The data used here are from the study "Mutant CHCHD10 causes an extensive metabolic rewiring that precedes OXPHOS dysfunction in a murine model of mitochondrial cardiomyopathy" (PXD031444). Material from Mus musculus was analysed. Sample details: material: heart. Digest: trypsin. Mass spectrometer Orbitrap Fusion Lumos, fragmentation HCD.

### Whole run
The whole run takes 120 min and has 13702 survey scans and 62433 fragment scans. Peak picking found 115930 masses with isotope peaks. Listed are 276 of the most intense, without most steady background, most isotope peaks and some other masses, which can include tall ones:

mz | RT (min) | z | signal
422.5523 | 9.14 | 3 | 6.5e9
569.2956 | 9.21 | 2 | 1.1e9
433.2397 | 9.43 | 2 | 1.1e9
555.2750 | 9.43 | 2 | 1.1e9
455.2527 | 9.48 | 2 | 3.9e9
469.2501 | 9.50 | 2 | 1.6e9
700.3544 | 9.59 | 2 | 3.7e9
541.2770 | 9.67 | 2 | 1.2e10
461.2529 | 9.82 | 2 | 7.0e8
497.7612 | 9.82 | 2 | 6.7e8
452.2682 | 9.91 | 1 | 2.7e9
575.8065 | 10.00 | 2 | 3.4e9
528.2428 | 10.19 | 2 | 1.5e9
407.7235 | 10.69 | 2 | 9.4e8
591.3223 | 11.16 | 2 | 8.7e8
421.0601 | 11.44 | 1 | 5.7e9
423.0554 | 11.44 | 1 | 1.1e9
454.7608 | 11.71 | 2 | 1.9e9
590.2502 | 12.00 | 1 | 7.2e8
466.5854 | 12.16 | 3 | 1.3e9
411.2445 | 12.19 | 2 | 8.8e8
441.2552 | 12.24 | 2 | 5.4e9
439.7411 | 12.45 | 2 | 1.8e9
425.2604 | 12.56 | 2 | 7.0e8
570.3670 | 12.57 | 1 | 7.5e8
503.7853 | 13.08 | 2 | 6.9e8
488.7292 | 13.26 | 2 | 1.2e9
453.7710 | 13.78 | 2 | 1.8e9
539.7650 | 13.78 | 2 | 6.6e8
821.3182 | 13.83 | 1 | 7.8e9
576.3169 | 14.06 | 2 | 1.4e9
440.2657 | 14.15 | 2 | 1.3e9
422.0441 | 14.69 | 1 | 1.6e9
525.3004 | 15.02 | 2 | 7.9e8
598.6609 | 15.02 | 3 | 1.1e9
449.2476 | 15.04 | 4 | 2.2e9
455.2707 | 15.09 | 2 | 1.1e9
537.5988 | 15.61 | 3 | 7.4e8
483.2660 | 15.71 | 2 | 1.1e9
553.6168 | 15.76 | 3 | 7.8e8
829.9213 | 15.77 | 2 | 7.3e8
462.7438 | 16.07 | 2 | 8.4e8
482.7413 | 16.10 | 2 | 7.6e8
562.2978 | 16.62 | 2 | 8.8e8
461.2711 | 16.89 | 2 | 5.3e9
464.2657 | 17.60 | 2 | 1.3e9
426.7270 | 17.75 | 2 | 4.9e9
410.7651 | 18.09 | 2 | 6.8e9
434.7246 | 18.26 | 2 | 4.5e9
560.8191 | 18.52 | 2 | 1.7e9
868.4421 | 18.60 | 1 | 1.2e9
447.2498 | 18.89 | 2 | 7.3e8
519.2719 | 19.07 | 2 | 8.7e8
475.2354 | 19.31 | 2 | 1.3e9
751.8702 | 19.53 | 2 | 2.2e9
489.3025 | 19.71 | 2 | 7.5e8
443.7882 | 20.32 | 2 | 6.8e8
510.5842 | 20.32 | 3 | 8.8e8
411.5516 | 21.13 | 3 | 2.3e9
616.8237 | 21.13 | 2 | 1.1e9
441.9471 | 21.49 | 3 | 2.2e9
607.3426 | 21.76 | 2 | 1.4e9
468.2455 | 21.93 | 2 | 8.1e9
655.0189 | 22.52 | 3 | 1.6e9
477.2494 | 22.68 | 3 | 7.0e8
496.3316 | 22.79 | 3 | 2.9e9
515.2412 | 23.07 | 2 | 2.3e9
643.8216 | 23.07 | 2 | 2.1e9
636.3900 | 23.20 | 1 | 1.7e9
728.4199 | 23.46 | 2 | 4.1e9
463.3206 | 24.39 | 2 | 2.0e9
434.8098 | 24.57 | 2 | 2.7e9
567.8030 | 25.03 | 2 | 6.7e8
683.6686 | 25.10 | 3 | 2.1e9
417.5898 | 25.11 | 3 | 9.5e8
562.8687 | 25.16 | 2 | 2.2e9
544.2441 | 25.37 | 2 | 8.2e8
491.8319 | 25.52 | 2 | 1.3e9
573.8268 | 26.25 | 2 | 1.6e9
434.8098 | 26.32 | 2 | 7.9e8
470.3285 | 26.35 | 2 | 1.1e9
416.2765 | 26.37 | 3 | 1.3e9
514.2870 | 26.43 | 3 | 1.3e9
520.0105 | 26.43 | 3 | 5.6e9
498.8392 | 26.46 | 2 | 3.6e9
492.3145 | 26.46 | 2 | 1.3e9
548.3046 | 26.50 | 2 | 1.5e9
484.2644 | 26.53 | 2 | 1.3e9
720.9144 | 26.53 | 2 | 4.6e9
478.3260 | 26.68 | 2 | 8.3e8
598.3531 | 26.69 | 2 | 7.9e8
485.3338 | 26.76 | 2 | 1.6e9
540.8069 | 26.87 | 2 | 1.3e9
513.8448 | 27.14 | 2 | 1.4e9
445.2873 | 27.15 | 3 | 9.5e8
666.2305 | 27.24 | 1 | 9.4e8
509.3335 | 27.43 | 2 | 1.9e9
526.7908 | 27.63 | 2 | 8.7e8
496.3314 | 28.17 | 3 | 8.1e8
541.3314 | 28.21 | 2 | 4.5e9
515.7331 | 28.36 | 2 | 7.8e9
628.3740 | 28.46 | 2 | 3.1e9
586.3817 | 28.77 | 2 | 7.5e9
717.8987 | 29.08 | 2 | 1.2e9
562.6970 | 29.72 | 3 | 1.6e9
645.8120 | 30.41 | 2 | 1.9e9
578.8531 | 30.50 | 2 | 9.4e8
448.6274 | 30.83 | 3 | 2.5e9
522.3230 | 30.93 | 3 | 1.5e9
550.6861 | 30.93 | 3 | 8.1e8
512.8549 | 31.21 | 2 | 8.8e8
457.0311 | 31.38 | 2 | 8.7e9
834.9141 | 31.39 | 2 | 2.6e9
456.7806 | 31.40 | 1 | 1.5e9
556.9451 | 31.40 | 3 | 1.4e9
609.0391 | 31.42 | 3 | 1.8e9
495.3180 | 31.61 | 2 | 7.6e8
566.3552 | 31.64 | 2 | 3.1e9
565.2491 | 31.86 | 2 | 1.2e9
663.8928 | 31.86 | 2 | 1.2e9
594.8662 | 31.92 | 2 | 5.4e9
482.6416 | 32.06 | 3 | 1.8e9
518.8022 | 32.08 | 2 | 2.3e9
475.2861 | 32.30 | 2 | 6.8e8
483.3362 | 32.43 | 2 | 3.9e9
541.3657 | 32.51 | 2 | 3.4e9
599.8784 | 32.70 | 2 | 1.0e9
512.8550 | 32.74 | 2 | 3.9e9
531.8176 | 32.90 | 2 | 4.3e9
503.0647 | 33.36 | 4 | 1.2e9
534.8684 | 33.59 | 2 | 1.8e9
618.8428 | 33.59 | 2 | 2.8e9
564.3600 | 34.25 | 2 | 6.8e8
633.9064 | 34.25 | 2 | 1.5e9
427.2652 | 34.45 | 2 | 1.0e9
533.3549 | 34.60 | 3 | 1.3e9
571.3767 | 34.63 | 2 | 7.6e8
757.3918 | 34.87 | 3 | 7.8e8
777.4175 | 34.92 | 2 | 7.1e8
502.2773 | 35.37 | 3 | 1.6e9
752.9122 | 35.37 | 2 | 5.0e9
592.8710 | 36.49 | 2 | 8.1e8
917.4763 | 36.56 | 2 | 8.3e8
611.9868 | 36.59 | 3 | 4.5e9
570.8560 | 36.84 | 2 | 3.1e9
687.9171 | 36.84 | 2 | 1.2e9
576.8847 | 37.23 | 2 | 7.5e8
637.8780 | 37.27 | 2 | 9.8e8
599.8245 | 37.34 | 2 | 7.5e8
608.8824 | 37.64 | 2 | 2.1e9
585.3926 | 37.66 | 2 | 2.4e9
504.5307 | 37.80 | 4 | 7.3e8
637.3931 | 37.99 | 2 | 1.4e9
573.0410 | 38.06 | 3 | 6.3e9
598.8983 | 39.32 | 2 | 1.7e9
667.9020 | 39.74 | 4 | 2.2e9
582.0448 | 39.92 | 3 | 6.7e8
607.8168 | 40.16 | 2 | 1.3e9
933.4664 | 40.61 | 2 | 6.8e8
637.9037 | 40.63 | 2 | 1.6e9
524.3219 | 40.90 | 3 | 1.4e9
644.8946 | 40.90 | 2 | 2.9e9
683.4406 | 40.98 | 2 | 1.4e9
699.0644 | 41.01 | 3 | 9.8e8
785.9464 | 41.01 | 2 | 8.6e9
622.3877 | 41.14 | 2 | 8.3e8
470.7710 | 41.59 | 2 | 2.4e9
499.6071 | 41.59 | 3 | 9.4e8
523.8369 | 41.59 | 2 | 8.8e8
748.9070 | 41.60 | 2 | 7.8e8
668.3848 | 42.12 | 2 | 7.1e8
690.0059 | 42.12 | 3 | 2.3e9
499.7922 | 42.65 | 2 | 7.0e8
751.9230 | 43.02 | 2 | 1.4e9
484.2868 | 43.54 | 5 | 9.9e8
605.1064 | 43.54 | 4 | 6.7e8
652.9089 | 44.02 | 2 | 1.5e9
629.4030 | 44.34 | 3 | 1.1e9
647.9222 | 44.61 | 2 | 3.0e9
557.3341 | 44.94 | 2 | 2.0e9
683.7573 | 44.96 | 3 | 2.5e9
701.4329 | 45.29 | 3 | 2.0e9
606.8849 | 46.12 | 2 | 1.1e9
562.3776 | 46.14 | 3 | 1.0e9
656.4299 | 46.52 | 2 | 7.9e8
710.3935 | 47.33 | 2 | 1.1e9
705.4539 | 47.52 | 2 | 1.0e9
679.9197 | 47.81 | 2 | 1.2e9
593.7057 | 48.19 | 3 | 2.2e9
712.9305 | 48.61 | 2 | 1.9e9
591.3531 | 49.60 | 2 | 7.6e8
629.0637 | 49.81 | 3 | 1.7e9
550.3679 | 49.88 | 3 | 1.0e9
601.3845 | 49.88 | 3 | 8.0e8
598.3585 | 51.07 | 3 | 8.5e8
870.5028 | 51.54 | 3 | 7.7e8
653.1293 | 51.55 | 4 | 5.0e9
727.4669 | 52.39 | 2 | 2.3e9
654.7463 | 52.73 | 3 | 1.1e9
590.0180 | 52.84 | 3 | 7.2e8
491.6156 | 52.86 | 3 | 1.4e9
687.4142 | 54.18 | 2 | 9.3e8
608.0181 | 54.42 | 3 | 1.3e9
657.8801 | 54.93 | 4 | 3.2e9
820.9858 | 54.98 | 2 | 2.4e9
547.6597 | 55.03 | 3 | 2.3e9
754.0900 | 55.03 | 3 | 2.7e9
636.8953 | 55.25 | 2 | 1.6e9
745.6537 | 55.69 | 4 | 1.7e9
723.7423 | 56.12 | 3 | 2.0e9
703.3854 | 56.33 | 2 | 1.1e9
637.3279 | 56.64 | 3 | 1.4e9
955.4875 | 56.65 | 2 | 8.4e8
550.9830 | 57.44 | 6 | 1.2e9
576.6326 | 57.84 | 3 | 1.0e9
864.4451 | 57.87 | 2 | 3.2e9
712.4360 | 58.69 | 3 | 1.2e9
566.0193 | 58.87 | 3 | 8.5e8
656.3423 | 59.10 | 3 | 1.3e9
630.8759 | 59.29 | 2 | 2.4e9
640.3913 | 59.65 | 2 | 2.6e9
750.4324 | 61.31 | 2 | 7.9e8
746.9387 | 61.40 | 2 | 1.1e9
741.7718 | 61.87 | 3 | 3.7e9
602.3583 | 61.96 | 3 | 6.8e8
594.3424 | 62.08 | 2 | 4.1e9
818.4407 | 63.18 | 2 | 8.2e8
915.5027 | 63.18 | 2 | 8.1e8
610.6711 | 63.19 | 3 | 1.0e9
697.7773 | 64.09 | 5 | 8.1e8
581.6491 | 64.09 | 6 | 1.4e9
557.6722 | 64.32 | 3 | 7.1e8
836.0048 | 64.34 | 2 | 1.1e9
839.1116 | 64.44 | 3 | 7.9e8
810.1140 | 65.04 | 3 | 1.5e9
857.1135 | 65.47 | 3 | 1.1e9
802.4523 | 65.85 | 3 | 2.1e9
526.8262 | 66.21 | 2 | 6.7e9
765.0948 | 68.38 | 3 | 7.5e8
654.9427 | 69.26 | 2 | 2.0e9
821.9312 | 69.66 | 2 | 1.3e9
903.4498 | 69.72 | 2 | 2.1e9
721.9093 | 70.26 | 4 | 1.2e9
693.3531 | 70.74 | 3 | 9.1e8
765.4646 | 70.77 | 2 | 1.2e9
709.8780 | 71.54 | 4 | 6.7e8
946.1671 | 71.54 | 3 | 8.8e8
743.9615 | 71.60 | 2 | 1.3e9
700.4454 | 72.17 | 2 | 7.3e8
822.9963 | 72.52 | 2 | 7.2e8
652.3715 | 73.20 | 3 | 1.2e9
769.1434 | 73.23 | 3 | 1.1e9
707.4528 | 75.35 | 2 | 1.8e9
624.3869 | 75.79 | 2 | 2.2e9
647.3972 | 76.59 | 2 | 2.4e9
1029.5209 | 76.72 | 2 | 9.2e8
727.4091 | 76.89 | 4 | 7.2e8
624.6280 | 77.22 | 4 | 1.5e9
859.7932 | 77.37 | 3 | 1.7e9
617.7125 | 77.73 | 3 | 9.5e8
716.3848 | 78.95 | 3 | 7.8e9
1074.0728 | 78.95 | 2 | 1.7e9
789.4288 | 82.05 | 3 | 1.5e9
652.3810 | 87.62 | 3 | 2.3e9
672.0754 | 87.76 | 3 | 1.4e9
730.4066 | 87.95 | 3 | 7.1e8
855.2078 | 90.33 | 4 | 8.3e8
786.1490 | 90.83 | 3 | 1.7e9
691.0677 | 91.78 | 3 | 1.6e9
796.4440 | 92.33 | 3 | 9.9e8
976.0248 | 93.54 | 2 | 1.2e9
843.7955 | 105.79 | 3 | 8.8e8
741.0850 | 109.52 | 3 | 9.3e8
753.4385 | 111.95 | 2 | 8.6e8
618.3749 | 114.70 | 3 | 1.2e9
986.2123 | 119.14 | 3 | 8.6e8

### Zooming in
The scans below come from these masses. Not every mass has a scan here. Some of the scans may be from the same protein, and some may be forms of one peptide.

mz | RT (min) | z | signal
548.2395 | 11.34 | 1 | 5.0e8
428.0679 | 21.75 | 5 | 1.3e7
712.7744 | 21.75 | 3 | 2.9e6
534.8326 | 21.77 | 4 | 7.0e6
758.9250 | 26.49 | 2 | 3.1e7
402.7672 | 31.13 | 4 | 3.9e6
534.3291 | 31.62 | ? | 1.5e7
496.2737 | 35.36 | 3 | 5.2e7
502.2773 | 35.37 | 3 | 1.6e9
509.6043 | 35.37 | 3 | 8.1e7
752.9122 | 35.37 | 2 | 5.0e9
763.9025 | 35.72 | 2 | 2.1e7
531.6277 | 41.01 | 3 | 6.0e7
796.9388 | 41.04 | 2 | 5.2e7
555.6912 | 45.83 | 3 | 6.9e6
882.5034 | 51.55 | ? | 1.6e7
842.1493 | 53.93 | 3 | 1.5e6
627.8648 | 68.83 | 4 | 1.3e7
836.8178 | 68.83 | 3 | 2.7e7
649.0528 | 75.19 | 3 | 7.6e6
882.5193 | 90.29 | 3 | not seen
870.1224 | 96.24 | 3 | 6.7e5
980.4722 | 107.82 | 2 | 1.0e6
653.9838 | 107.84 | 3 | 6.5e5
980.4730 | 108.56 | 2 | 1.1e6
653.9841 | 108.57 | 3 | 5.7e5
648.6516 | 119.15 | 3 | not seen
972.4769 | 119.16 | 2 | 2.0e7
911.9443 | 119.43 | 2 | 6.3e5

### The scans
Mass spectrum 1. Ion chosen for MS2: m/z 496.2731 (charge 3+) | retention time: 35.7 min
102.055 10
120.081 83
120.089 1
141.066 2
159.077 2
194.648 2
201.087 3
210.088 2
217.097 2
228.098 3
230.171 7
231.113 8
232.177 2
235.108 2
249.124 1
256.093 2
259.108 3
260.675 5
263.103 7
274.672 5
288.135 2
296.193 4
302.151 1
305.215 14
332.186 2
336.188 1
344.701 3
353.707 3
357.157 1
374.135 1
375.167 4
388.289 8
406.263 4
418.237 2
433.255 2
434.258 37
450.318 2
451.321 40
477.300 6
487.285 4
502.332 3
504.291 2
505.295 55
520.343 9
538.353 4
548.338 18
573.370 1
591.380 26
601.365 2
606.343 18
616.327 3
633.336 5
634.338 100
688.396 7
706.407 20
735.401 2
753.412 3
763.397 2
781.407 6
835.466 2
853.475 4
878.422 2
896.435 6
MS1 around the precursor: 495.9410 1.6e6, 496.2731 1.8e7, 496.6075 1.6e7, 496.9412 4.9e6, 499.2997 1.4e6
Assignment: (tmtpro)-EAEFDAS(-h2o)K(tmtpro) (prob. 90%)
Interpreted peaks: {"b3": 634.338, "imm. F": 120.081, "b2": 505.295, "y1": 451.321, "b1": 434.258, "y3": 591.380, "y4": 706.407, "a3": 606.343, "tag ion": 305.215, "imm. E": 102.055, "y2": 520.343, "y4-H2O": 688.396, "int FD": 263.103, "a2": 477.300, "b5": 896.435, "b4": 781.407, "y2^2": 260.675, "a1": 406.263, "b2-H2O": 487.285, "y5": 853.475, "y3^2": 296.193, "a4": 753.412, "b3-H2O": 616.327, "y2-H2O": 502.332, "y4-H2O^2": 344.701, "y4^2": 353.707, "int AE": 201.087, "b5-H2O": 878.422, "b4-H2O": 763.397, "y5-H2O": 835.466, "int FD-CO": 235.108, "int DAS(-h2o)": 256.093, "y5-H2O^2": 418.237, "int AS(-h2o)": 141.066, "y3-H2O": 573.370}

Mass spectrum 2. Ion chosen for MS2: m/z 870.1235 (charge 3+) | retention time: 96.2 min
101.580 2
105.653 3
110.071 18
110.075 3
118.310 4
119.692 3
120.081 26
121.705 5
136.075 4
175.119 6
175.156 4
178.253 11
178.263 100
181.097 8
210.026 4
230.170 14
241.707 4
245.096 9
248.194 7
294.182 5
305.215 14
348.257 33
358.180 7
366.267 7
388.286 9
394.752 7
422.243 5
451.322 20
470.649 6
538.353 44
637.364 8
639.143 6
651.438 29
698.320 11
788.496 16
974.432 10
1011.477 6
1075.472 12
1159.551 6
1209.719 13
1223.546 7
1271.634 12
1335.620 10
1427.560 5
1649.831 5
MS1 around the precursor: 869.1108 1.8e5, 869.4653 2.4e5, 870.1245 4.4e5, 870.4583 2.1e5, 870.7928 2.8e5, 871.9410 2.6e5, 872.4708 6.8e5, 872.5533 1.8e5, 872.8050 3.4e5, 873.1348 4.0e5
Assignment: (tmtpro)-M(ox)MDFETFLPM(ox)LQHISK(tmtpro) (prob. 60%); alternatively (tmtpro)-MM(ox)DFETFLPM(ox)LQHISK(tmtpro) (prob. 40%)
Too few site-determining ions to place the modification firmly.
Interpreted peaks, assuming the first: {"y2": 538.353, "y3": 651.438, "imm. F": 120.081, "y1": 451.322, "imm. H": 110.071, "y4": 788.496, "tag ion": 305.215, "b8-CH4SO": 1271.634, "b6": 1075.472, "b3": 698.320, "b5": 974.432, "b8": 1335.620, "y8^2": 637.364, "int LPM(ox)": 358.180, "y4^2": 394.752, "b6-CH4SO": 1011.477}

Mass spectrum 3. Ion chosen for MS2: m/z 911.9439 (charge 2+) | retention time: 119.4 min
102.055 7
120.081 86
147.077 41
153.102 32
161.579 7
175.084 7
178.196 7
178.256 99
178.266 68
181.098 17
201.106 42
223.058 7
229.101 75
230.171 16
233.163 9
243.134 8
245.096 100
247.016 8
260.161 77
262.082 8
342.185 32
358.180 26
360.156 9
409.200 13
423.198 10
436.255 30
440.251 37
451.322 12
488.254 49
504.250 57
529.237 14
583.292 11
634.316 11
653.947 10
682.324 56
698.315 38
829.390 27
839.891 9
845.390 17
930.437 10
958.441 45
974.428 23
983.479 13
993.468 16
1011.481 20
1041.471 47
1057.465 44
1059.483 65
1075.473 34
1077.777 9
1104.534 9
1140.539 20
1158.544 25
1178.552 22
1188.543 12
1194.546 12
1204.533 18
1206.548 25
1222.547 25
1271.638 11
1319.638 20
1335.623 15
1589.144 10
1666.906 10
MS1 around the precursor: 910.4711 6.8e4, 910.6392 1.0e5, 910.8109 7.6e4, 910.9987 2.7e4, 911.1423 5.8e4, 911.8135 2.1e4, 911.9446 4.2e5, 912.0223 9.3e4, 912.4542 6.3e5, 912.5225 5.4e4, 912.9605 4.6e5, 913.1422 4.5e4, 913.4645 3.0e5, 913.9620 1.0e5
Assignment: (tmtpro)-MM(ox)DFETFLPMLQ (prob. 85%); alternatively (tmtpro)-MMDFETFLPM(ox)LQ (prob. 10%)
Too few site-determining ions to place the modification firmly.
Interpreted peaks, assuming the first: {"imm. F": 120.081, "y2": 260.161, "y4": 488.254, "b6-H2O": 1057.465, "y1": 147.077, "b3": 698.315, "b6": 1075.473, "int LPM": 342.185, "b1": 436.255, "b7-CH4SO": 1158.544, "b7": 1222.547, "b5": 974.428, "b6-CH4SO": 1011.481, "b7-H2O": 1204.533, "b4": 845.390, "b8": 1335.623, "a7": 1194.546, "b3-CH4SO": 634.316, "b2": 583.292, "b8-CH4SO": 1271.638, "y2-NH3": 243.134, "imm. E": 102.055}

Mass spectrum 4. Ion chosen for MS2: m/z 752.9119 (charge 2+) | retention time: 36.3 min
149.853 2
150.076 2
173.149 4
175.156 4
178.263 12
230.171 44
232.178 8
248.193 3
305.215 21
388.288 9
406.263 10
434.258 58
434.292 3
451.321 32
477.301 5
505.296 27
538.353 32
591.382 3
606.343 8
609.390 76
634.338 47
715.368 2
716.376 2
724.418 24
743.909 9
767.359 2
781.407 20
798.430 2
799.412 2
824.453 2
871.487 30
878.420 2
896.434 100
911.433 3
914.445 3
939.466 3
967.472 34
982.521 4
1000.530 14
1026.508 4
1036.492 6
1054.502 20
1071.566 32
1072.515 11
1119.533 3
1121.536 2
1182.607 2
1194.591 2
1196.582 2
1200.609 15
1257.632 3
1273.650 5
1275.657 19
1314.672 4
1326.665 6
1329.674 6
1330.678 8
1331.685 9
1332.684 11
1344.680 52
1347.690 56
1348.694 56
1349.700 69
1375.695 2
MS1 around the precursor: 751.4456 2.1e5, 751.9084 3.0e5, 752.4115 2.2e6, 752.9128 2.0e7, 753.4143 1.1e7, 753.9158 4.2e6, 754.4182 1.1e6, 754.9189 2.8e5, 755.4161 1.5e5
Relative to scan 1, this peptide measures about 18.01 Da heavier. Recurring here: that scan's b1, b2, b3, b4, b5 and y1. Moved by the same mass: that scan's y2 to 538.353, y3 to 609.390, y4 to 724.418, y5 to 871.487.
Assignment: (tmtpro)-EAEFDASK(tmtpro) (prob. 99%)
Interpreted peaks: {"b5": 896.434, "y3": 609.390, "b1": 434.258, "b3": 634.338, "b6": 967.472, "y2": 538.353, "y1": 451.321, "y7": 1071.566, "y5": 871.487, "b2": 505.296, "y4": 724.418, "tag ion": 305.215, "b4": 781.407, "b7": 1054.502, "y6": 1000.530, "a1": 406.263, "parent-H2O^2": 743.909, "a3": 606.343, "b7-H2O": 1036.492, "a2": 477.301, "a7": 1026.508, "y6-H2O": 982.521, "y3-H2O": 591.382, "y1-NH3": 434.292, "b5-H2O": 878.420}

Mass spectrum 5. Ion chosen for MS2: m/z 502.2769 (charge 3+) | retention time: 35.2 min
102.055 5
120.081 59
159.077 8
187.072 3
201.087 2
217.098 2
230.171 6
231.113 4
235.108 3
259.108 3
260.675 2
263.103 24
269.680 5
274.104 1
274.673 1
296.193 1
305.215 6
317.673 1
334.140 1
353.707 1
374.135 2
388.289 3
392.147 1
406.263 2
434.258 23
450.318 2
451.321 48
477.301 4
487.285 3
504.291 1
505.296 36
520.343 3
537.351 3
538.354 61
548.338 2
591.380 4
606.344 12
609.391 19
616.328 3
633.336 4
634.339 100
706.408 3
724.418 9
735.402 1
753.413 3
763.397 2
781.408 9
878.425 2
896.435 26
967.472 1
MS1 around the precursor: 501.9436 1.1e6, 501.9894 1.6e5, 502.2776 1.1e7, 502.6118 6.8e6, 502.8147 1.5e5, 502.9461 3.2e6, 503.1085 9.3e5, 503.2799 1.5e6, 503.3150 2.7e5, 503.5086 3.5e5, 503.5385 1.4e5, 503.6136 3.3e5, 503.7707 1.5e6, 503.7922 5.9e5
Same neutral mass as scan 4, at another charge. The peaks in common include that scan's b3, b4, b5, b6, y1, y2, y3 and y4.
Assignment: (tmtpro)-EAEFDASK(tmtpro) (prob. 99%)
Interpreted peaks: {"b3": 634.339, "y2": 538.354, "imm. F": 120.081, "y1": 451.321, "b2": 505.296, "b5": 896.435, "int FD": 263.103, "b1": 434.258, "y3": 609.391, "a3": 606.344, "b4": 781.408, "y4": 724.418, "int AS": 159.077, "tag ion": 305.215, "imm. E": 102.055, "y2^2": 269.680, "y3-H2O": 591.380, "a2": 477.301, "int FD-CO": 235.108, "y4-H2O": 706.408, "a4": 753.413, "int DA": 187.072, "y2-H2O": 520.343, "b3-H2O": 616.328, "b2-H2O": 487.285, "int EFD-H2O": 374.135, "int AE": 201.087, "b4-H2O": 763.397, "y2-H2O^2": 260.675, "a1": 406.263, "b5-H2O": 878.425, "b6": 967.472, "y4-H2O^2": 353.707, "y3-H2O^2": 296.193, "int FDA": 334.140, "int DAS": 274.104, "int EFD": 392.147}

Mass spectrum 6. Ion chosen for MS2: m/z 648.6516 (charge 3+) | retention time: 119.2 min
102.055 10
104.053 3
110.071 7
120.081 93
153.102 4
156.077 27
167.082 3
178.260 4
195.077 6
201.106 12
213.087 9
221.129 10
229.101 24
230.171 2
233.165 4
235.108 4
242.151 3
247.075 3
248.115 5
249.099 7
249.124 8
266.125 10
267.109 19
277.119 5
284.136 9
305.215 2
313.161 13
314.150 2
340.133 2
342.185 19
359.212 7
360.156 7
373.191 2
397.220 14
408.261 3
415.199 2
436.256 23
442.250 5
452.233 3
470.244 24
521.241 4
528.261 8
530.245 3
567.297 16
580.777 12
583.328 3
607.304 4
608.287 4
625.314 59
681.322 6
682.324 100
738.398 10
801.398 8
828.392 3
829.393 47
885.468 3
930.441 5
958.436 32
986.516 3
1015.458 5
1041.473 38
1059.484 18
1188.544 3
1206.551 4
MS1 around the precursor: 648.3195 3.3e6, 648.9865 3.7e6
Assignment: (tmtpro)-MMDFETFLPMLQH (prob. 99%)
Interpreted peaks: {"b3": 682.324, "imm. F": 120.081, "y5": 625.314, "b4": 829.393, "b6-H2O": 1041.473, "b5": 958.436, "y1": 156.077, "int PM": 229.101, "int PMLQ": 470.244, "b1": 436.256, "int LPM": 342.185, "y2-NH3": 267.109, "b6": 1059.484, "b2": 567.297, "y3": 397.220, "y5^2": 313.161, "int PM-CO": 201.106, "y6": 738.398, "imm. E": 102.055, "int TF-CO": 221.129, "y2-H2O": 266.125, "y2": 284.136, "y4": 528.261, "int TF": 249.124, "a4": 801.398, "imm. H": 110.071, "int FE": 277.119, "a5": 930.441, "b7": 1206.551, "y5-NH3": 608.287, "int LQ": 242.151, "b7-H2O": 1188.544, "y8": 986.516, "y7": 885.468, "a1": 408.261, "int MD": 247.075, "imm. M": 104.053, "tag ion": 305.215, "int MLQ": 373.191}

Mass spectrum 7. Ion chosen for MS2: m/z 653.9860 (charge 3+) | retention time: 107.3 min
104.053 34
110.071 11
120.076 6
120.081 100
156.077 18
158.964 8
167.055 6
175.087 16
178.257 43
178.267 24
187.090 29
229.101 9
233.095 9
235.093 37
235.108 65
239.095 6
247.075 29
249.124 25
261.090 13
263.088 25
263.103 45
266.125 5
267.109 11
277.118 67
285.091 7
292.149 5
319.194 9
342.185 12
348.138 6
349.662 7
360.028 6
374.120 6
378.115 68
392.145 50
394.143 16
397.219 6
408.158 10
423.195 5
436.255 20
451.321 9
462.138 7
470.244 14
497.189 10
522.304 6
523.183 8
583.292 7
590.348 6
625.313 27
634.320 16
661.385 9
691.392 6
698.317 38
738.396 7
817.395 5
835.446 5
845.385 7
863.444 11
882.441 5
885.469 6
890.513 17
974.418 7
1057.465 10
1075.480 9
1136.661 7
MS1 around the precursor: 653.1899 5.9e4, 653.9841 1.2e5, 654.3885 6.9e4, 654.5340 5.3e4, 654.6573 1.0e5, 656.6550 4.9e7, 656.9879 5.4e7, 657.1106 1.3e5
Against scan 6, the neutral mass is about 16.00 Da heavier. Recurring here: that scan's b1, y1, y3, y5, y6 and y7. Moved by the same mass: that scan's b2 to 583.292, b3 to 698.317, b4 to 845.385, b6 to 1075.480.
Assignment: (tmtpro)-MM(ox)DFETFLPMLQH (prob. 98%)
Interpreted peaks: {"imm. F": 120.081, "int DFE": 392.145, "b3": 698.317, "imm. M": 104.053, "y5": 625.313, "b1": 436.255, "y1": 156.077, "b3-CH4SO": 634.320, "int PMLQ": 470.244, "int LPM": 342.185, "y2-NH3": 267.109, "imm. H": 110.071, "b6-H2O": 1057.465, "b6": 1075.480, "b4": 845.385, "y6": 738.396, "b2": 583.292, "y3": 397.219, "y7": 885.469, "a4": 817.395, "y2-H2O": 266.125}

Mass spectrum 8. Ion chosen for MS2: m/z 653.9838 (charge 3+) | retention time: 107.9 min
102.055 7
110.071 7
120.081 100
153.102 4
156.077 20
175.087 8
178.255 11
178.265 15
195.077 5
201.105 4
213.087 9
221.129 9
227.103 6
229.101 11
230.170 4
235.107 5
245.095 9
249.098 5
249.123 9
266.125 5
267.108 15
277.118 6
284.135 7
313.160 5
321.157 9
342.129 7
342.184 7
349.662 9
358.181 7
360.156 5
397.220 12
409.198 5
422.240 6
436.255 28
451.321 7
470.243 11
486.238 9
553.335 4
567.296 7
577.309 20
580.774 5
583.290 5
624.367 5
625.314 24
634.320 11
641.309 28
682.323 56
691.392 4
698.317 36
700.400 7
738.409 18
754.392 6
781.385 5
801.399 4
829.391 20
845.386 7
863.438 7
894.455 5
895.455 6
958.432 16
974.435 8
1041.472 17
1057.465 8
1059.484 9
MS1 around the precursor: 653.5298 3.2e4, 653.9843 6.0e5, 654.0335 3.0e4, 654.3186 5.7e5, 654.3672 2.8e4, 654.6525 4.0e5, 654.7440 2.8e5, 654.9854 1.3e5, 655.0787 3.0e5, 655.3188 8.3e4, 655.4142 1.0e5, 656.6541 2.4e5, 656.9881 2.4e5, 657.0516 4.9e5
Same precursor as scan 7. A modification may sit on another residue here, which would move the fragments between the two sites. Recurring here: scan 7's b1, y1 and y3.
Assignment: (tmtpro)-MMDFETFLPM(ox)LQH (prob. 90%); alternatively (tmtpro)-MMDFETFLP(ox)MLQH (prob. 10%)
Too few site-determining ions to place the modification firmly.
Interpreted peaks, assuming the first: {"imm. F": 120.081, "b3": 682.323, "y5": 641.309, "b1": 436.255, "b4": 829.391, "y1": 156.077, "y5-CH4SO": 577.309, "b6-H2O": 1041.472, "b5": 958.432, "y2-NH3": 267.108, "y3": 397.220, "b6": 1059.484, "y5^2": 321.157, "int PM(ox)": 245.095, "int TF-CO": 221.129, "int PM(ox)LQ": 486.238, "int TF": 249.123, "int LPM(ox)": 358.181, "imm. E": 102.055, "y2": 284.135, "b2": 567.296, "imm. H": 110.071, "y6": 754.392, "int FE": 277.118, "y2-H2O": 266.125, "a4": 801.399}

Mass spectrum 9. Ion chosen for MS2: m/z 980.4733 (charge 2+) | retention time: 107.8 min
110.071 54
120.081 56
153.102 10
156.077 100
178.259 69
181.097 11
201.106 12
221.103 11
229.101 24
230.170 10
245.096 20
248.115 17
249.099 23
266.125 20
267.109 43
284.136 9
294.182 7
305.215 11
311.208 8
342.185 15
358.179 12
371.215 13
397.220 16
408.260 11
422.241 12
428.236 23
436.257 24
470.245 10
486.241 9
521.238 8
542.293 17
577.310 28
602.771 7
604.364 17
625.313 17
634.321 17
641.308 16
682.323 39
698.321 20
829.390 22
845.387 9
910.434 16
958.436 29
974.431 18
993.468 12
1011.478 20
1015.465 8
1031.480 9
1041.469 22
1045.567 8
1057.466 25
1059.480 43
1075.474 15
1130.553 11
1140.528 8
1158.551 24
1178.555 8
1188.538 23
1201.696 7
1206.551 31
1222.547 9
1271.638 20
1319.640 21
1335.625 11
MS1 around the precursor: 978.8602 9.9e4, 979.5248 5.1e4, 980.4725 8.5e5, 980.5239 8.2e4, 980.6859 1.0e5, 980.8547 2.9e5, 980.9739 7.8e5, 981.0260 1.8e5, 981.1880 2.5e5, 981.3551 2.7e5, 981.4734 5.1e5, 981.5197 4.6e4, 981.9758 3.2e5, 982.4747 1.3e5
Same neutral mass as scan 8, in a different charge state and at about the same time. Shared peaks include scan 8's b3, b4, b5, b6, y1, y2, y3 and y5.
Assignment: (tmtpro)-MMDFETFLPM(ox)LQH (prob. 85%); alternatively (tmtpro)-MMDFETFLP(ox)MLQH (prob. 10%)
Too few site-determining ions to place the modification firmly.
Interpreted peaks, assuming the first: {"y1": 156.077, "imm. F": 120.081, "imm. H": 110.071, "y2-NH3": 267.109, "b6": 1059.480, "b3": 682.323, "b7": 1206.551, "b5": 958.436, "y5-CH4SO": 577.310, "b1": 436.257, "b7-H2O": 1188.538, "b4": 829.390, "b6-H2O": 1041.469, "b8": 1319.640, "y2-H2O": 266.125, "int PM(ox)": 245.096, "y3": 397.220, "y5": 641.308, "int LPM(ox)": 358.179, "a1": 408.260, "tag ion": 305.215, "y2": 284.136, "int PM(ox)LQ": 486.241, "a7": 1178.555}

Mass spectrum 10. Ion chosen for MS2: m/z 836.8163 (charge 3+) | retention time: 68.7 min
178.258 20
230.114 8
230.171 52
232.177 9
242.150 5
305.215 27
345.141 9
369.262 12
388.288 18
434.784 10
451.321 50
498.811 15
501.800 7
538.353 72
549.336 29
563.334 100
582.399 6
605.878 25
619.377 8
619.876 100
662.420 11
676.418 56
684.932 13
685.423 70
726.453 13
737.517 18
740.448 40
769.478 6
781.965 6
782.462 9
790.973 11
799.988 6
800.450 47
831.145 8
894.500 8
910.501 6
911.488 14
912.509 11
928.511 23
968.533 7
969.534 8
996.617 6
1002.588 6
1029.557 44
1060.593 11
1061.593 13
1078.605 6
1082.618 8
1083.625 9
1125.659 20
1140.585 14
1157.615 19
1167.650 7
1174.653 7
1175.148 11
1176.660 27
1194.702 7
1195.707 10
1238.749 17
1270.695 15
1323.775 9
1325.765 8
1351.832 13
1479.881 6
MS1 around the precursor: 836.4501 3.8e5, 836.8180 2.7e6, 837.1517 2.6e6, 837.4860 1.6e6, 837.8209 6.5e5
Assignment: (tmtpro)-K(tmtpro)MQELLQTQDFSK(tmtpro) (prob. 99%)
Interpreted peaks: {"b5^2": 619.876, "b4^2": 563.334, "y2": 538.353, "y3": 685.423, "b6^2": 676.418, "y1": 451.321, "y4": 800.450, "y6": 1029.557, "b7^2": 740.448, "tag ion": 305.215, "y5": 928.511, "b4": 1125.659, "y7": 1157.615, "b1": 737.517, "b5": 1238.749, "b3^2": 498.811, "y8": 1270.695, "y5-NH3": 911.488, "y7-NH3": 1140.585, "b6": 1351.832, "b1^2": 369.262, "b10^2": 912.509, "b8^2": 790.973, "b2^2": 434.784, "int TQD": 345.141, "b8-NH3^2": 782.462, "int QT": 230.114, "parent-NH3^3": 831.145, "b8-H2O^2": 781.965, "b7": 1479.881, "b3": 996.617, "y5-H2O": 910.501, "int LQ": 242.150}

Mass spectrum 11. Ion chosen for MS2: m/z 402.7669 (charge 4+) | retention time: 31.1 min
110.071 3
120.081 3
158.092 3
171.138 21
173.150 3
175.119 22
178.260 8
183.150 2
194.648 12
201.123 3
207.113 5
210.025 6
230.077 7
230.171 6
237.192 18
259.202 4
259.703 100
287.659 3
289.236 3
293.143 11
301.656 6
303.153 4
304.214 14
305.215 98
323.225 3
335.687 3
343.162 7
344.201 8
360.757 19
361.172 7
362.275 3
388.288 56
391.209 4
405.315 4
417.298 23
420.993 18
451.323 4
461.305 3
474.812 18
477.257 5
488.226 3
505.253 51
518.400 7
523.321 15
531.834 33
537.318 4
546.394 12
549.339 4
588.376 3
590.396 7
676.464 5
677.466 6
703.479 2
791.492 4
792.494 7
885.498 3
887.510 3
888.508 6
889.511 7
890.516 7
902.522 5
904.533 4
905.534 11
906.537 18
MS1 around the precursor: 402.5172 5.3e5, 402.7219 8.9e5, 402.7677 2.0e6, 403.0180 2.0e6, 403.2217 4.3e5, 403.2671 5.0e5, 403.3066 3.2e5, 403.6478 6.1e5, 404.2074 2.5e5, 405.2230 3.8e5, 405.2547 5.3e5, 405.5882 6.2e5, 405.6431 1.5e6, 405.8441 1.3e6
Assignment: K(tmtpro)LNDLIK(tmtpro)R (prob. 98%)
Interpreted peaks: {"tag ion": 305.215, "y6^2": 531.834, "y4^2": 417.298, "y1": 175.119, "y3^2": 360.757, "y5^2": 474.812, "y6-NH3^2": 523.321, "y2^2": 304.214, "b2": 546.394, "int LND": 343.162, "a2": 518.400, "y2-NH3": 590.396, "a1": 405.315, "y7^2": 588.376, "y1-NH3": 158.092, "y3-NH3": 703.479}

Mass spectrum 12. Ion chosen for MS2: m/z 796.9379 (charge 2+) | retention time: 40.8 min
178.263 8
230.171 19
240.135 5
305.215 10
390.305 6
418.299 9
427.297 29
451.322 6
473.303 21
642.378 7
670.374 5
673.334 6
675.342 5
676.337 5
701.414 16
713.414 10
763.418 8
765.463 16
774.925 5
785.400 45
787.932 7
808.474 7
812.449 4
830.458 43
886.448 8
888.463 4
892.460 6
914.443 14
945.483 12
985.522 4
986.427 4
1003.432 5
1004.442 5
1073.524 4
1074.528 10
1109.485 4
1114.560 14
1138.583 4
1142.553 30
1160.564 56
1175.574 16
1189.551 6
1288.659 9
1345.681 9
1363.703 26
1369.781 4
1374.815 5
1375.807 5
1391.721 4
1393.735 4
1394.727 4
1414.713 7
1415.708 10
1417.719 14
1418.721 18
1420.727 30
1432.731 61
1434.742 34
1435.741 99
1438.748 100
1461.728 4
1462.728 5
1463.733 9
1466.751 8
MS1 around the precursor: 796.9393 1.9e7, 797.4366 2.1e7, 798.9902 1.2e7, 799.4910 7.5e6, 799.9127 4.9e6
Assignment: (tmtpro)-LTEDEVEK(tmtpro) and a sodium ion in place of a proton (+21.982 Da), position not fixed by the fragments (prob. 90%)
Interpreted peaks: {"y4": 830.458, "b7": 1142.553, "y7": 1175.574, "a7": 1114.560, "b5": 914.443, "y5": 945.483, "tag ion": 305.215, "y6": 1074.528, "b1": 418.299, "a5": 886.448, "b4": 763.418, "parent-H2O^2": 787.932, "y1": 451.322, "a1": 390.305, "y4-H2O": 812.449}

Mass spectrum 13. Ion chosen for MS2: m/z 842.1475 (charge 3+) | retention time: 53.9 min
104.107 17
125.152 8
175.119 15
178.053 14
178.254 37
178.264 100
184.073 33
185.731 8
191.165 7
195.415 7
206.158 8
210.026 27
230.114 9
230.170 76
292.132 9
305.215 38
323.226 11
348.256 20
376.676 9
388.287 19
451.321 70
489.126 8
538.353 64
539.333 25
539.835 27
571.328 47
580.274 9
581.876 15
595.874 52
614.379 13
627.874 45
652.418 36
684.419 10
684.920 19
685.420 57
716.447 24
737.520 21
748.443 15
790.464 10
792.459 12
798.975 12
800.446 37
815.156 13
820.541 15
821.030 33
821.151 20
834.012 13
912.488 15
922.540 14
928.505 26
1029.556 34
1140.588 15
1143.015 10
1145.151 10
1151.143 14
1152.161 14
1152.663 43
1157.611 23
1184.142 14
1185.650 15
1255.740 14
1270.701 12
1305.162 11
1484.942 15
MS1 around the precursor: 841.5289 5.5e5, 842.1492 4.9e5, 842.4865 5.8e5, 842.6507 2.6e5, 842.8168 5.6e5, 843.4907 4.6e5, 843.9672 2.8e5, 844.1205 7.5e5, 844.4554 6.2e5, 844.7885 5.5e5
Against scan 10, the neutral mass is about 15.99 Da heavier. Recurring here: scan 10's y1, y2, y3, y4, y5, y6, y7 and y8. Shifted by that mass, divided by the ion's charge: that scan's b4^2 to 571.328, b5^2 to 627.874, b6^2 to 684.419, b7^2 to 748.443, b8^2 to 798.975.
Assignment: (tmtpro)-K(tmtpro)M(ox)QELLQTQDFSK(tmtpro) (prob. 99%)
Interpreted peaks: {"y1": 451.321, "y2": 538.353, "y3": 685.420, "b4^2": 571.328, "b5^2": 627.874, "tag ion": 305.215, "y4": 800.446, "y6": 1029.556, "y5": 928.505, "y7": 1157.611, "b1": 737.520, "b7^2": 748.443, "y7-NH3": 1140.588, "y8": 1270.701, "b8^2": 798.975, "b6^2": 684.419, "b8-NH3^2": 790.464}

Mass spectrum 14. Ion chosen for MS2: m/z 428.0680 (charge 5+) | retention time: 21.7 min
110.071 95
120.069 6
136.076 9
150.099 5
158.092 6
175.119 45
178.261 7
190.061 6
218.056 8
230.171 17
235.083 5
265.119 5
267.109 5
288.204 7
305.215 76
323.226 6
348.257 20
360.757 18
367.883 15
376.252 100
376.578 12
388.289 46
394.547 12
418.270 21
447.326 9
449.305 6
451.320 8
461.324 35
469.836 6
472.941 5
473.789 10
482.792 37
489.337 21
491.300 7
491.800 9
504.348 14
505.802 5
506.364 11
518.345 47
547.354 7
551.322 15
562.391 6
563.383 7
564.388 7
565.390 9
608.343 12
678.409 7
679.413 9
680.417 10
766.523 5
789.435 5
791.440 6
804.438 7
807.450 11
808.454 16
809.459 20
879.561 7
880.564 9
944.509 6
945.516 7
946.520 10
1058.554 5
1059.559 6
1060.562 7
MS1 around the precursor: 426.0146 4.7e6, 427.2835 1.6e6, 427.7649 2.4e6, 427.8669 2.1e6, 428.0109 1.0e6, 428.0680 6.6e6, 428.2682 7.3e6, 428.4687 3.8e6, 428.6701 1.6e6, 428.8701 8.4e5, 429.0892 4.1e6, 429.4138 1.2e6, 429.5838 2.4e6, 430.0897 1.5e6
Assignment: (tmtpro)-ALK(tmtpro)NHEDK(tmtpro)IR (prob. 99%)
Interpreted peaks: {"b1": 376.252, "imm. H": 110.071, "tag ion": 305.215, "b4^2": 518.345, "y1": 175.119, "y5^2": 482.792, "b3^2": 461.324, "b2": 489.337, "y4^2": 418.270, "a1": 348.257, "y3^2": 360.757, "y6^2": 551.322, "y6^3": 367.883, "y7^2": 608.343, "y5-H2O^2": 473.789, "y2": 288.204, "int K(tmtpro)N": 547.354, "y1-NH3": 158.092, "int HE": 267.109, "b7^3": 472.941}

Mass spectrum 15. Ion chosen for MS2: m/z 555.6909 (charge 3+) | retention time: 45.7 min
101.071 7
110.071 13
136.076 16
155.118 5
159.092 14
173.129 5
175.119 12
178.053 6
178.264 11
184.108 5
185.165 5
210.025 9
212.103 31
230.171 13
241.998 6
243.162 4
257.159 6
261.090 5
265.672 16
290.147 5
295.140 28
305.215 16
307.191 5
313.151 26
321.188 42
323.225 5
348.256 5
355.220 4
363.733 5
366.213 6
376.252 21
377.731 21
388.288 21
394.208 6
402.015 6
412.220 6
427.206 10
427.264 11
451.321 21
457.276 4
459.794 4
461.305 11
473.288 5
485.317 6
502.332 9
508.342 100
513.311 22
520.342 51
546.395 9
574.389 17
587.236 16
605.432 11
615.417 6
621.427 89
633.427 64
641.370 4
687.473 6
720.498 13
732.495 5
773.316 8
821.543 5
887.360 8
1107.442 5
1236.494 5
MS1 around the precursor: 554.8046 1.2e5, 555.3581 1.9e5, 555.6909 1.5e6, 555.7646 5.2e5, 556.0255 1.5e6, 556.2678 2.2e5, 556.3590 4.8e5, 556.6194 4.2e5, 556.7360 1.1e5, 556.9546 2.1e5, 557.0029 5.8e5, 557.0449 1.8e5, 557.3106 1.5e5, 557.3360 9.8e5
Assignment: SK(tmtpro)LPNTVLGK(tmtpro) (prob. 99%)
Interpreted peaks: {"y2": 508.342, "y3": 621.427, "b3": 633.427, "b2": 520.342, "int PNT-H2O": 295.140, "int PNT": 313.151, "y1": 451.321, "tag ion": 305.215, "y4": 720.498, "a3": 605.432, "b2-H2O": 502.332, "b3-H2O": 615.417, "int PNTV": 412.220, "b6^2": 473.288, "y5": 821.543}

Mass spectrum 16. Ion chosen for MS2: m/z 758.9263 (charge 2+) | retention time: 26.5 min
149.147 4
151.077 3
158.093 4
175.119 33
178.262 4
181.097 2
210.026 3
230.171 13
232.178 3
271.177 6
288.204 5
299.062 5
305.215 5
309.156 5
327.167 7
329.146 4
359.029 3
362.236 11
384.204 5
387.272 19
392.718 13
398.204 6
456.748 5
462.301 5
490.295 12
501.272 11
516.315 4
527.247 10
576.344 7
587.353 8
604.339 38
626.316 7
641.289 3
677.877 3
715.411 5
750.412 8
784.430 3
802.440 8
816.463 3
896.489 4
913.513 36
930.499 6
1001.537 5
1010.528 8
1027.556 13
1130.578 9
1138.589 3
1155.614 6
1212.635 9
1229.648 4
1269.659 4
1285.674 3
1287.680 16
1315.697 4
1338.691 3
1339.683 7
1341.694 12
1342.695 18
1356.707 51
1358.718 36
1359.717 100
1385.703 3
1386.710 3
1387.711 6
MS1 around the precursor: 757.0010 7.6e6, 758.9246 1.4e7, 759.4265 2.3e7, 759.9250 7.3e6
Assignment: (tmtpro)-GQNPTQAEVLR (prob. 99%)
Interpreted peaks: {"b3": 604.339, "y8": 913.513, "y1": 175.119, "y3": 387.272, "y9": 1027.556, "b2": 490.295, "b1": 362.236, "int PTQAE": 527.247, "b8": 1130.578, "y9-NH3": 1010.528, "b5": 802.440, "y5": 587.353, "parent-NH3^2": 750.412, "int PTQ": 327.167, "a3": 576.344, "int PTQAEV": 626.316, "b6": 930.499, "y2-NH3": 271.177, "int PTQA": 398.204, "y10": 1155.614, "a2": 462.301, "y6": 715.411, "int PTQ-H2O": 309.156, "tag ion": 305.215, "y2": 288.204, "b7": 1001.537, "y4": 516.315, "y1-NH3": 158.093, "y8-NH3": 896.489, "int QAE": 329.146, "b9": 1229.648, "y10-NH3": 1138.589, "b5-H2O": 784.430, "y7": 816.463}

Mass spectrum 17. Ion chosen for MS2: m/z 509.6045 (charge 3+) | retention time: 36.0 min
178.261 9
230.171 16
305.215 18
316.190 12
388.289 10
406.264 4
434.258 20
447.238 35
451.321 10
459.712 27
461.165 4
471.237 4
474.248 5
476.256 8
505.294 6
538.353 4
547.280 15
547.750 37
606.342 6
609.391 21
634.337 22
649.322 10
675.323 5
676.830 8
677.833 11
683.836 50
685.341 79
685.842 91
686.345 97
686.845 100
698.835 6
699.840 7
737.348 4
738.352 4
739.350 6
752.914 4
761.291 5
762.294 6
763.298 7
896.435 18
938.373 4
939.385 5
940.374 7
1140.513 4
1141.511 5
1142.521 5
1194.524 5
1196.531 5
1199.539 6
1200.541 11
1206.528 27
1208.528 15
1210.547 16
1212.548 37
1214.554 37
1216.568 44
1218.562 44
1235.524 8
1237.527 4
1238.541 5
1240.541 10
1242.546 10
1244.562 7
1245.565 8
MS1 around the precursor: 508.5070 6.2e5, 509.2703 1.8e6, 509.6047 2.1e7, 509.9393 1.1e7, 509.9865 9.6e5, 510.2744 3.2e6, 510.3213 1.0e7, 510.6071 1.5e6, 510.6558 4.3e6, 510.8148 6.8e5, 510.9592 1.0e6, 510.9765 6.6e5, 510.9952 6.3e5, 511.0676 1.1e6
Assignment: (tmtpro)-EAEFDASK(tmtpro), carrying a sodium ion in place of a proton (+21.982 Da) at an undetermined site (prob. 40%)
Interpreted peaks: {"y5^2": 447.238, "b3": 634.337, "y3": 609.391, "b1": 434.258, "tag ion": 305.215, "y7^2": 547.280, "y1": 451.321, "b2": 505.294, "a3": 606.342, "a1": 406.264, "y2": 538.353}

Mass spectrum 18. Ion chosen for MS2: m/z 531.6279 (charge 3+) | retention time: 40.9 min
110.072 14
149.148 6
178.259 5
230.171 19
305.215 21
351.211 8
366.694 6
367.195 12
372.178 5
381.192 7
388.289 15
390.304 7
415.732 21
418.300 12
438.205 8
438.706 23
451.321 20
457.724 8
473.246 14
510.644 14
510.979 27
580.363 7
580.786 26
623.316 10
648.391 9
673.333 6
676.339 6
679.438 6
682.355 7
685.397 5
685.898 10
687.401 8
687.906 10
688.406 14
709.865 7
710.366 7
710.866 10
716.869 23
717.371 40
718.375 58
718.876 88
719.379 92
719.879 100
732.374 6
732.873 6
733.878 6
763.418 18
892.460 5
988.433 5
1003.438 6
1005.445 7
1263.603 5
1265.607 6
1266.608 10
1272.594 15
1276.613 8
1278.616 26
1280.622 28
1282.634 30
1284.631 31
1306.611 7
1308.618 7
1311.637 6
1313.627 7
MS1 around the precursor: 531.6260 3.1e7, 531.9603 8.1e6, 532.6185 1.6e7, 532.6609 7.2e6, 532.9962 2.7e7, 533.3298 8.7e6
Assignment: (tmtpro)-LTEDEVEK(tmtpro) plus a sodium ion in place of a proton (+21.982 Da), site not determined (prob. 40%)
Interpreted peaks: {"tag ion": 305.215, "y4^2": 415.732, "y1": 451.321, "b4": 763.418, "y5^2": 473.246, "b1": 418.300, "b3": 648.391, "y2": 580.363, "a1": 390.304, "y3": 679.438}

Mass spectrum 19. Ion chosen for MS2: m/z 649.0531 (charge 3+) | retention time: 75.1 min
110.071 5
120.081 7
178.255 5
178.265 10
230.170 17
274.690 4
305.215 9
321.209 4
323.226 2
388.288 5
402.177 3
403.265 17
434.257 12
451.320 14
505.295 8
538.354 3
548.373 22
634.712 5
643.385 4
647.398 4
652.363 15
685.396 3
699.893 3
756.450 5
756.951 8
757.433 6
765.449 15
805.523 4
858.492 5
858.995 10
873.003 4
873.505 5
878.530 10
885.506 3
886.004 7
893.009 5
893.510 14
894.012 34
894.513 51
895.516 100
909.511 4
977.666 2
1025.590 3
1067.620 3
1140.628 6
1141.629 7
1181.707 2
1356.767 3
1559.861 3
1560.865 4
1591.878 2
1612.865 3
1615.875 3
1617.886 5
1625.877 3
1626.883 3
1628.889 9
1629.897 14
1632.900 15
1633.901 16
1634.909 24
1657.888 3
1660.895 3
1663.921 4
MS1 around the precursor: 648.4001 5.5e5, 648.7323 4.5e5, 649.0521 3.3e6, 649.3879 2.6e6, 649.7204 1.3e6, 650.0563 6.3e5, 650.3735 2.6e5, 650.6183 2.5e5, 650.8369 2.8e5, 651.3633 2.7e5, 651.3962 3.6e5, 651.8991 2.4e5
Assignment: (tmtpro)-EAFLLFDRTPK(tmtpro) (prob. 99%)
Interpreted peaks: {"y2": 548.373, "y4^2": 403.265, "b4": 765.449, "b3": 652.363, "y1": 451.320, "b1": 434.257, "b5": 878.530, "tag ion": 305.215, "b2": 505.295, "y10^2 M+1": 756.951, "imm. F": 120.081, "b7 M+1": 1141.629, "b7": 1140.628, "y10^2": 756.450, "y4": 805.523, "y8^2": 647.398, "y2^2": 274.690, "y6": 1067.620}

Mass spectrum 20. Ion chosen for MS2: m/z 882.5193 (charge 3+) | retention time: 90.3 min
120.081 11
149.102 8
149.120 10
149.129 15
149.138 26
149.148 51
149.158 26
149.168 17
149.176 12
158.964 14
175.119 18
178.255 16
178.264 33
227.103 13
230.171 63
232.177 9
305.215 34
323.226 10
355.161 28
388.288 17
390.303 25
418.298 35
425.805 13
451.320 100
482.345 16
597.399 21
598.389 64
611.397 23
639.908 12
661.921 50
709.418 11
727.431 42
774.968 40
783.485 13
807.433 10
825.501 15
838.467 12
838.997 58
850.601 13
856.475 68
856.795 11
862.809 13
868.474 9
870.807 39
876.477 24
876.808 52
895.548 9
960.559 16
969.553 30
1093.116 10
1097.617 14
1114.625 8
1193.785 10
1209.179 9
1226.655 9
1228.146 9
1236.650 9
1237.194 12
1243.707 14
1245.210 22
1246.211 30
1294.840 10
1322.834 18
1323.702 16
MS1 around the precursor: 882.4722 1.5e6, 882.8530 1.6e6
Assignment: (tmtpro)-IK(tmtpro)IE(-h2o)FTPEQIEEFK(tmtpro) (prob. 80%); alternatively (tmtpro)-IK(tmtpro)IEFT(-h2o)PEQIEEFK(tmtpro) (prob. 5%)
Too few site-determining ions to place the modification firmly.
Interpreted peaks, assuming the first: {"y1": 451.320, "y4": 856.475, "y2": 598.389, "b9^2": 838.997, "b6^2": 661.921, "y3": 727.431, "b8^2": 774.968, "b1": 418.298, "tag ion": 305.215, "y5": 969.553, "int PEQ": 355.161, "a1": 390.303, "b5^2": 611.397, "b6": 1322.834, "b3^2": 482.345, "y8": 1323.702, "y6": 1097.617, "int PE": 227.103, "b2^2": 425.805, "b2": 850.601, "y4-H2O": 838.467, "y3-H2O": 709.418, "imm. F": 120.081, "a6": 1294.840, "b10^2": 895.548, "y7": 1226.655, "y13^2": 1114.625}

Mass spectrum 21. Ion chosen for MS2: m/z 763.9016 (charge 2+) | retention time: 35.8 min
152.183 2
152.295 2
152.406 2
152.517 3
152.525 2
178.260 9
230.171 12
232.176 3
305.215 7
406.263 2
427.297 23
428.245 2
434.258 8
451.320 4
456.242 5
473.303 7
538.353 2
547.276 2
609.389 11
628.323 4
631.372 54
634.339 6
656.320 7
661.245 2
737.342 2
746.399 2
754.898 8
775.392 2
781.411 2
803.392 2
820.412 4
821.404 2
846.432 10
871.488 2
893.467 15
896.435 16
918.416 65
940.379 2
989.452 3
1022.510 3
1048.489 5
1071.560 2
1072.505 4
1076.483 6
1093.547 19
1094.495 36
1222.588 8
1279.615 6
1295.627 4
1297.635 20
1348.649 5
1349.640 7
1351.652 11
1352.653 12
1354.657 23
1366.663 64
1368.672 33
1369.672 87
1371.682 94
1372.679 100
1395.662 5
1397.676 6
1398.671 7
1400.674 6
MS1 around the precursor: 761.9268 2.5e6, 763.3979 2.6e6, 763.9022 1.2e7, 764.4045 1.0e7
Against scan 4, the neutral mass is about 21.98 Da heavier. The peaks in common include that scan's b1, b3, b4, y1, y2 and y3. Shifted by that mass: that scan's b5 to 918.416, b6 to 989.452, b7 to 1076.483, y4 to 746.399, y5 to 893.467.
Assignment: (tmtpro)-EAEFDASK(tmtpro) + a sodium ion in place of a proton (+21.982 Da) (site open) (prob. 90%)
Interpreted peaks: {"b5": 918.416, "y7": 1093.547, "y5": 893.467, "y3": 609.389, "parent-H2O^2": 754.898, "b1": 434.258, "tag ion": 305.215, "b7": 1076.483, "b3": 634.339, "a7": 1048.489, "y1": 451.320, "y6": 1022.510, "b6": 989.452, "y4": 746.399, "y7^2": 547.276, "a1": 406.263, "y2": 538.353, "b4": 781.411}

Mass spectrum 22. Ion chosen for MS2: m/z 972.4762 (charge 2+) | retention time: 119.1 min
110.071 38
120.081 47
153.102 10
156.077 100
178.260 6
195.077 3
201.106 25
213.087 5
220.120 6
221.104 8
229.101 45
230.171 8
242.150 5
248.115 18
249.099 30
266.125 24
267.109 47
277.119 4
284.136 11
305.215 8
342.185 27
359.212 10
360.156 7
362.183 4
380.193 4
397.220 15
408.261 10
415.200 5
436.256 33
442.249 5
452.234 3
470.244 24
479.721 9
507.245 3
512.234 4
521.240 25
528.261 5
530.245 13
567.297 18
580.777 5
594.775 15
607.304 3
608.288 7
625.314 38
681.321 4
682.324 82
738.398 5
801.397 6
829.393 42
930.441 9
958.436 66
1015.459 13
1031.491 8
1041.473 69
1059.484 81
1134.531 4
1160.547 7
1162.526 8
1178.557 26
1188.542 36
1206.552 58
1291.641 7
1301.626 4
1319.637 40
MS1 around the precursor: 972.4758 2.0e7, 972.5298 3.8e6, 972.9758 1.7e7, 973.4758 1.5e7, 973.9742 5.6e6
The same neutral mass as scan 6, in a different charge state and at about the same time. The peaks in common include scan 6's b6, b7, y1, y2, y3, y4, y5 and y6.
Assignment: (tmtpro)-MMDFETFLPMLQH (prob. 99%)
Interpreted peaks: {"y1": 156.077, "b3": 682.324, "b6": 1059.484, "b6-H2O": 1041.473, "b5": 958.436, "b7": 1206.552, "imm. F": 120.081, "y2-NH3": 267.109, "int PM": 229.101, "b4": 829.393, "b8": 1319.637, "imm. H": 110.071, "y5": 625.314, "b7-H2O": 1188.542, "b1": 436.256, "int LPM": 342.185, "a7": 1178.557, "int PM-CO": 201.106, "y2-H2O": 266.125, "int PMLQ": 470.244, "b2": 567.297, "y3": 397.220, "y2": 284.136, "a1": 408.261, "a5": 930.441, "tag ion": 305.215, "a6": 1031.491, "a8": 1291.641, "y5-NH3": 608.288, "a4": 801.397, "y6": 738.398, "int LQ": 242.150, "y4": 528.261, "b8-H2O": 1301.626, "int FE": 277.119, "y3-NH3": 380.193}

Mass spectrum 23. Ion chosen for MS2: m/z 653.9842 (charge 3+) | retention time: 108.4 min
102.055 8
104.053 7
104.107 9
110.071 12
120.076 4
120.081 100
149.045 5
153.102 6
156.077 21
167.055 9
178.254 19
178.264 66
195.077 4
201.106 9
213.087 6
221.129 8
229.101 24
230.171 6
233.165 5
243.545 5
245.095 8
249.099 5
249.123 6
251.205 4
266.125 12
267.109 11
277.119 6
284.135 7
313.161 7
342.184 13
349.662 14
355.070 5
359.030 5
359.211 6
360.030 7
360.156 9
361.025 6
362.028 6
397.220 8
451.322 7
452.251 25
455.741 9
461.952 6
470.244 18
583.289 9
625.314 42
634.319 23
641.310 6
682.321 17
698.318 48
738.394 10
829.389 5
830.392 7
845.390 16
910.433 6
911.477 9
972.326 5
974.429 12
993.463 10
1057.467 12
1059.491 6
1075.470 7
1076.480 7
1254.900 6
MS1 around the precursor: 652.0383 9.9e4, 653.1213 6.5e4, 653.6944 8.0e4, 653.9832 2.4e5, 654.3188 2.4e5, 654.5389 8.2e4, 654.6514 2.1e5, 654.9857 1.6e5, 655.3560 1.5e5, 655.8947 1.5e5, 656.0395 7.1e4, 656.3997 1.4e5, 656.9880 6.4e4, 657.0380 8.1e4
The same precursor as scan 8. A modification may sit on another residue here, which would move the fragments between the two sites. Recurring here: scan 8's y1, y2 and y3.
Assignment: (tmtpro)-M(ox)MDFETFLPMLQH (prob. 95%)
Interpreted peaks: {"imm. F": 120.081, "b3": 698.318, "y5": 625.314, "b1": 452.251, "int PM": 229.101, "b3-CH4SO": 634.319, "y1": 156.077, "int PMLQ": 470.244, "b4": 845.390, "int LPM": 342.184, "b6-H2O": 1057.467, "b5": 974.429, "imm. H": 110.071, "y2-H2O": 266.125, "y2-NH3": 267.109, "y6": 738.394, "int PM-CO": 201.106, "b2": 583.289, "y3": 397.220, "int TF-CO": 221.129, "imm. E": 102.055, "imm. M": 104.053, "y2": 284.135, "b6 M+1": 1076.480, "b6": 1075.470, "y5^2": 313.161, "b5-CH4SO": 910.433, "int TF": 249.123, "int FE": 277.119}

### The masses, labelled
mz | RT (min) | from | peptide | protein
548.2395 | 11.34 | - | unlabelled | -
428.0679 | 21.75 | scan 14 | (tmtpro)-ALK(tmtpro)NHEDK(tmtpro)IR | Ehd1
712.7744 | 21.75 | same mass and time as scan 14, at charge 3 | (tmtpro)-ALK(tmtpro)NHEDK(tmtpro)IR | Ehd1
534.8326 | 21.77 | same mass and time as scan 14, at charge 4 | (tmtpro)-ALK(tmtpro)NHEDK(tmtpro)IR | Ehd1
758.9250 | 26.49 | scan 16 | (tmtpro)-GQNPTQAEVLR | Myl3
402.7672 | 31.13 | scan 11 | K(tmtpro)LNDLIK(tmtpro)R | Ehd1 (or a close relative)
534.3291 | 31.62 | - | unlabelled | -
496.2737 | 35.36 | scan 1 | (tmtpro)-EAEFDAS(-h2o)K(tmtpro) | Myl3
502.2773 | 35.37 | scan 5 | (tmtpro)-EAEFDASK(tmtpro) | Myl3
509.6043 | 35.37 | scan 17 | (tmtpro)-EAEFDASK(tmtpro) with a sodium ion in place of a proton (+21.982 Da) (unlocalised) (only a guess) | Myl3, if the peptide is right
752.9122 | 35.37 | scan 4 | (tmtpro)-EAEFDASK(tmtpro) | Myl3
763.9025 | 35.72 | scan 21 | (tmtpro)-EAEFDASK(tmtpro) with a sodium ion in place of a proton (+21.982 Da); the site is not settled | Myl3
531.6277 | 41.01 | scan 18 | (tmtpro)-LTEDEVEK(tmtpro) with a sodium ion in place of a proton (+21.982 Da) (unlocalised) (only a guess) | Myl3, if the peptide is right
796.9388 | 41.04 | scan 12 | (tmtpro)-LTEDEVEK(tmtpro), carrying a sodium ion in place of a proton (+21.982 Da) at an undetermined site | Myl3
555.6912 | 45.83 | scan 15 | SK(tmtpro)LPNTVLGK(tmtpro) | Ehd1
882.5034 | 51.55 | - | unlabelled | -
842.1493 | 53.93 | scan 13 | (tmtpro)-K(tmtpro)M(ox)QELLQTQDFSK(tmtpro) | Ehd1
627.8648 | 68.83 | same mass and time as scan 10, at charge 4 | (tmtpro)-K(tmtpro)MQELLQTQDFSK(tmtpro) | Ehd1
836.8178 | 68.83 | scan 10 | (tmtpro)-K(tmtpro)MQELLQTQDFSK(tmtpro) | Ehd1
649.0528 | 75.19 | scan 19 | (tmtpro)-EAFLLFDRTPK(tmtpro) | Myl3
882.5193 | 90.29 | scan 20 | (tmtpro)-IK(tmtpro)IE(-h2o)FTPEQIEEFK(tmtpro) (site uncertain) | Myl3
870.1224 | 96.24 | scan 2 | (tmtpro)-M(ox)MDFETFLPM(ox)LQHISK(tmtpro) (site uncertain) | Myl3
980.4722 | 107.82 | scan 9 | (tmtpro)-MMDFETFLPM(ox)LQH (site uncertain) | Myl3
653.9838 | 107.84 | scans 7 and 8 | (tmtpro)-MM(ox)DFETFLPMLQH | Myl3
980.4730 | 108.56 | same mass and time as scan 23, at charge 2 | (tmtpro)-M(ox)MDFETFLPMLQH | Myl3
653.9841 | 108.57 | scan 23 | (tmtpro)-M(ox)MDFETFLPMLQH | Myl3
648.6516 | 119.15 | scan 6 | (tmtpro)-MMDFETFLPMLQH | Myl3
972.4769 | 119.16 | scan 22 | (tmtpro)-MMDFETFLPMLQH | Myl3
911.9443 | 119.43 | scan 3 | (tmtpro)-MM(ox)DFETFLPMLQ (site uncertain) | Myl3

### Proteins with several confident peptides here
- Scans 1, 2, 3, 4, 5, 6, 7, 8, 9, 12, 16, 19, 20, 21, 22 and 23: 8 peptides of Myosin light chain 3 (Myl3, P09542). These scans cover residues 43-75, 93-103, 117-132 and 173-180 of its 204 residues. Scans 17 and 18 may belong here too.
- Scans 10, 11, 13, 14 and 15: 4 peptides of EH domain-containing protein 1 (Ehd1, Q9WVK4). These scans cover residues 206-215, 293-300, 358-370 and 474-483 of its 534 residues. 1 of the peptides could also come from a close relative.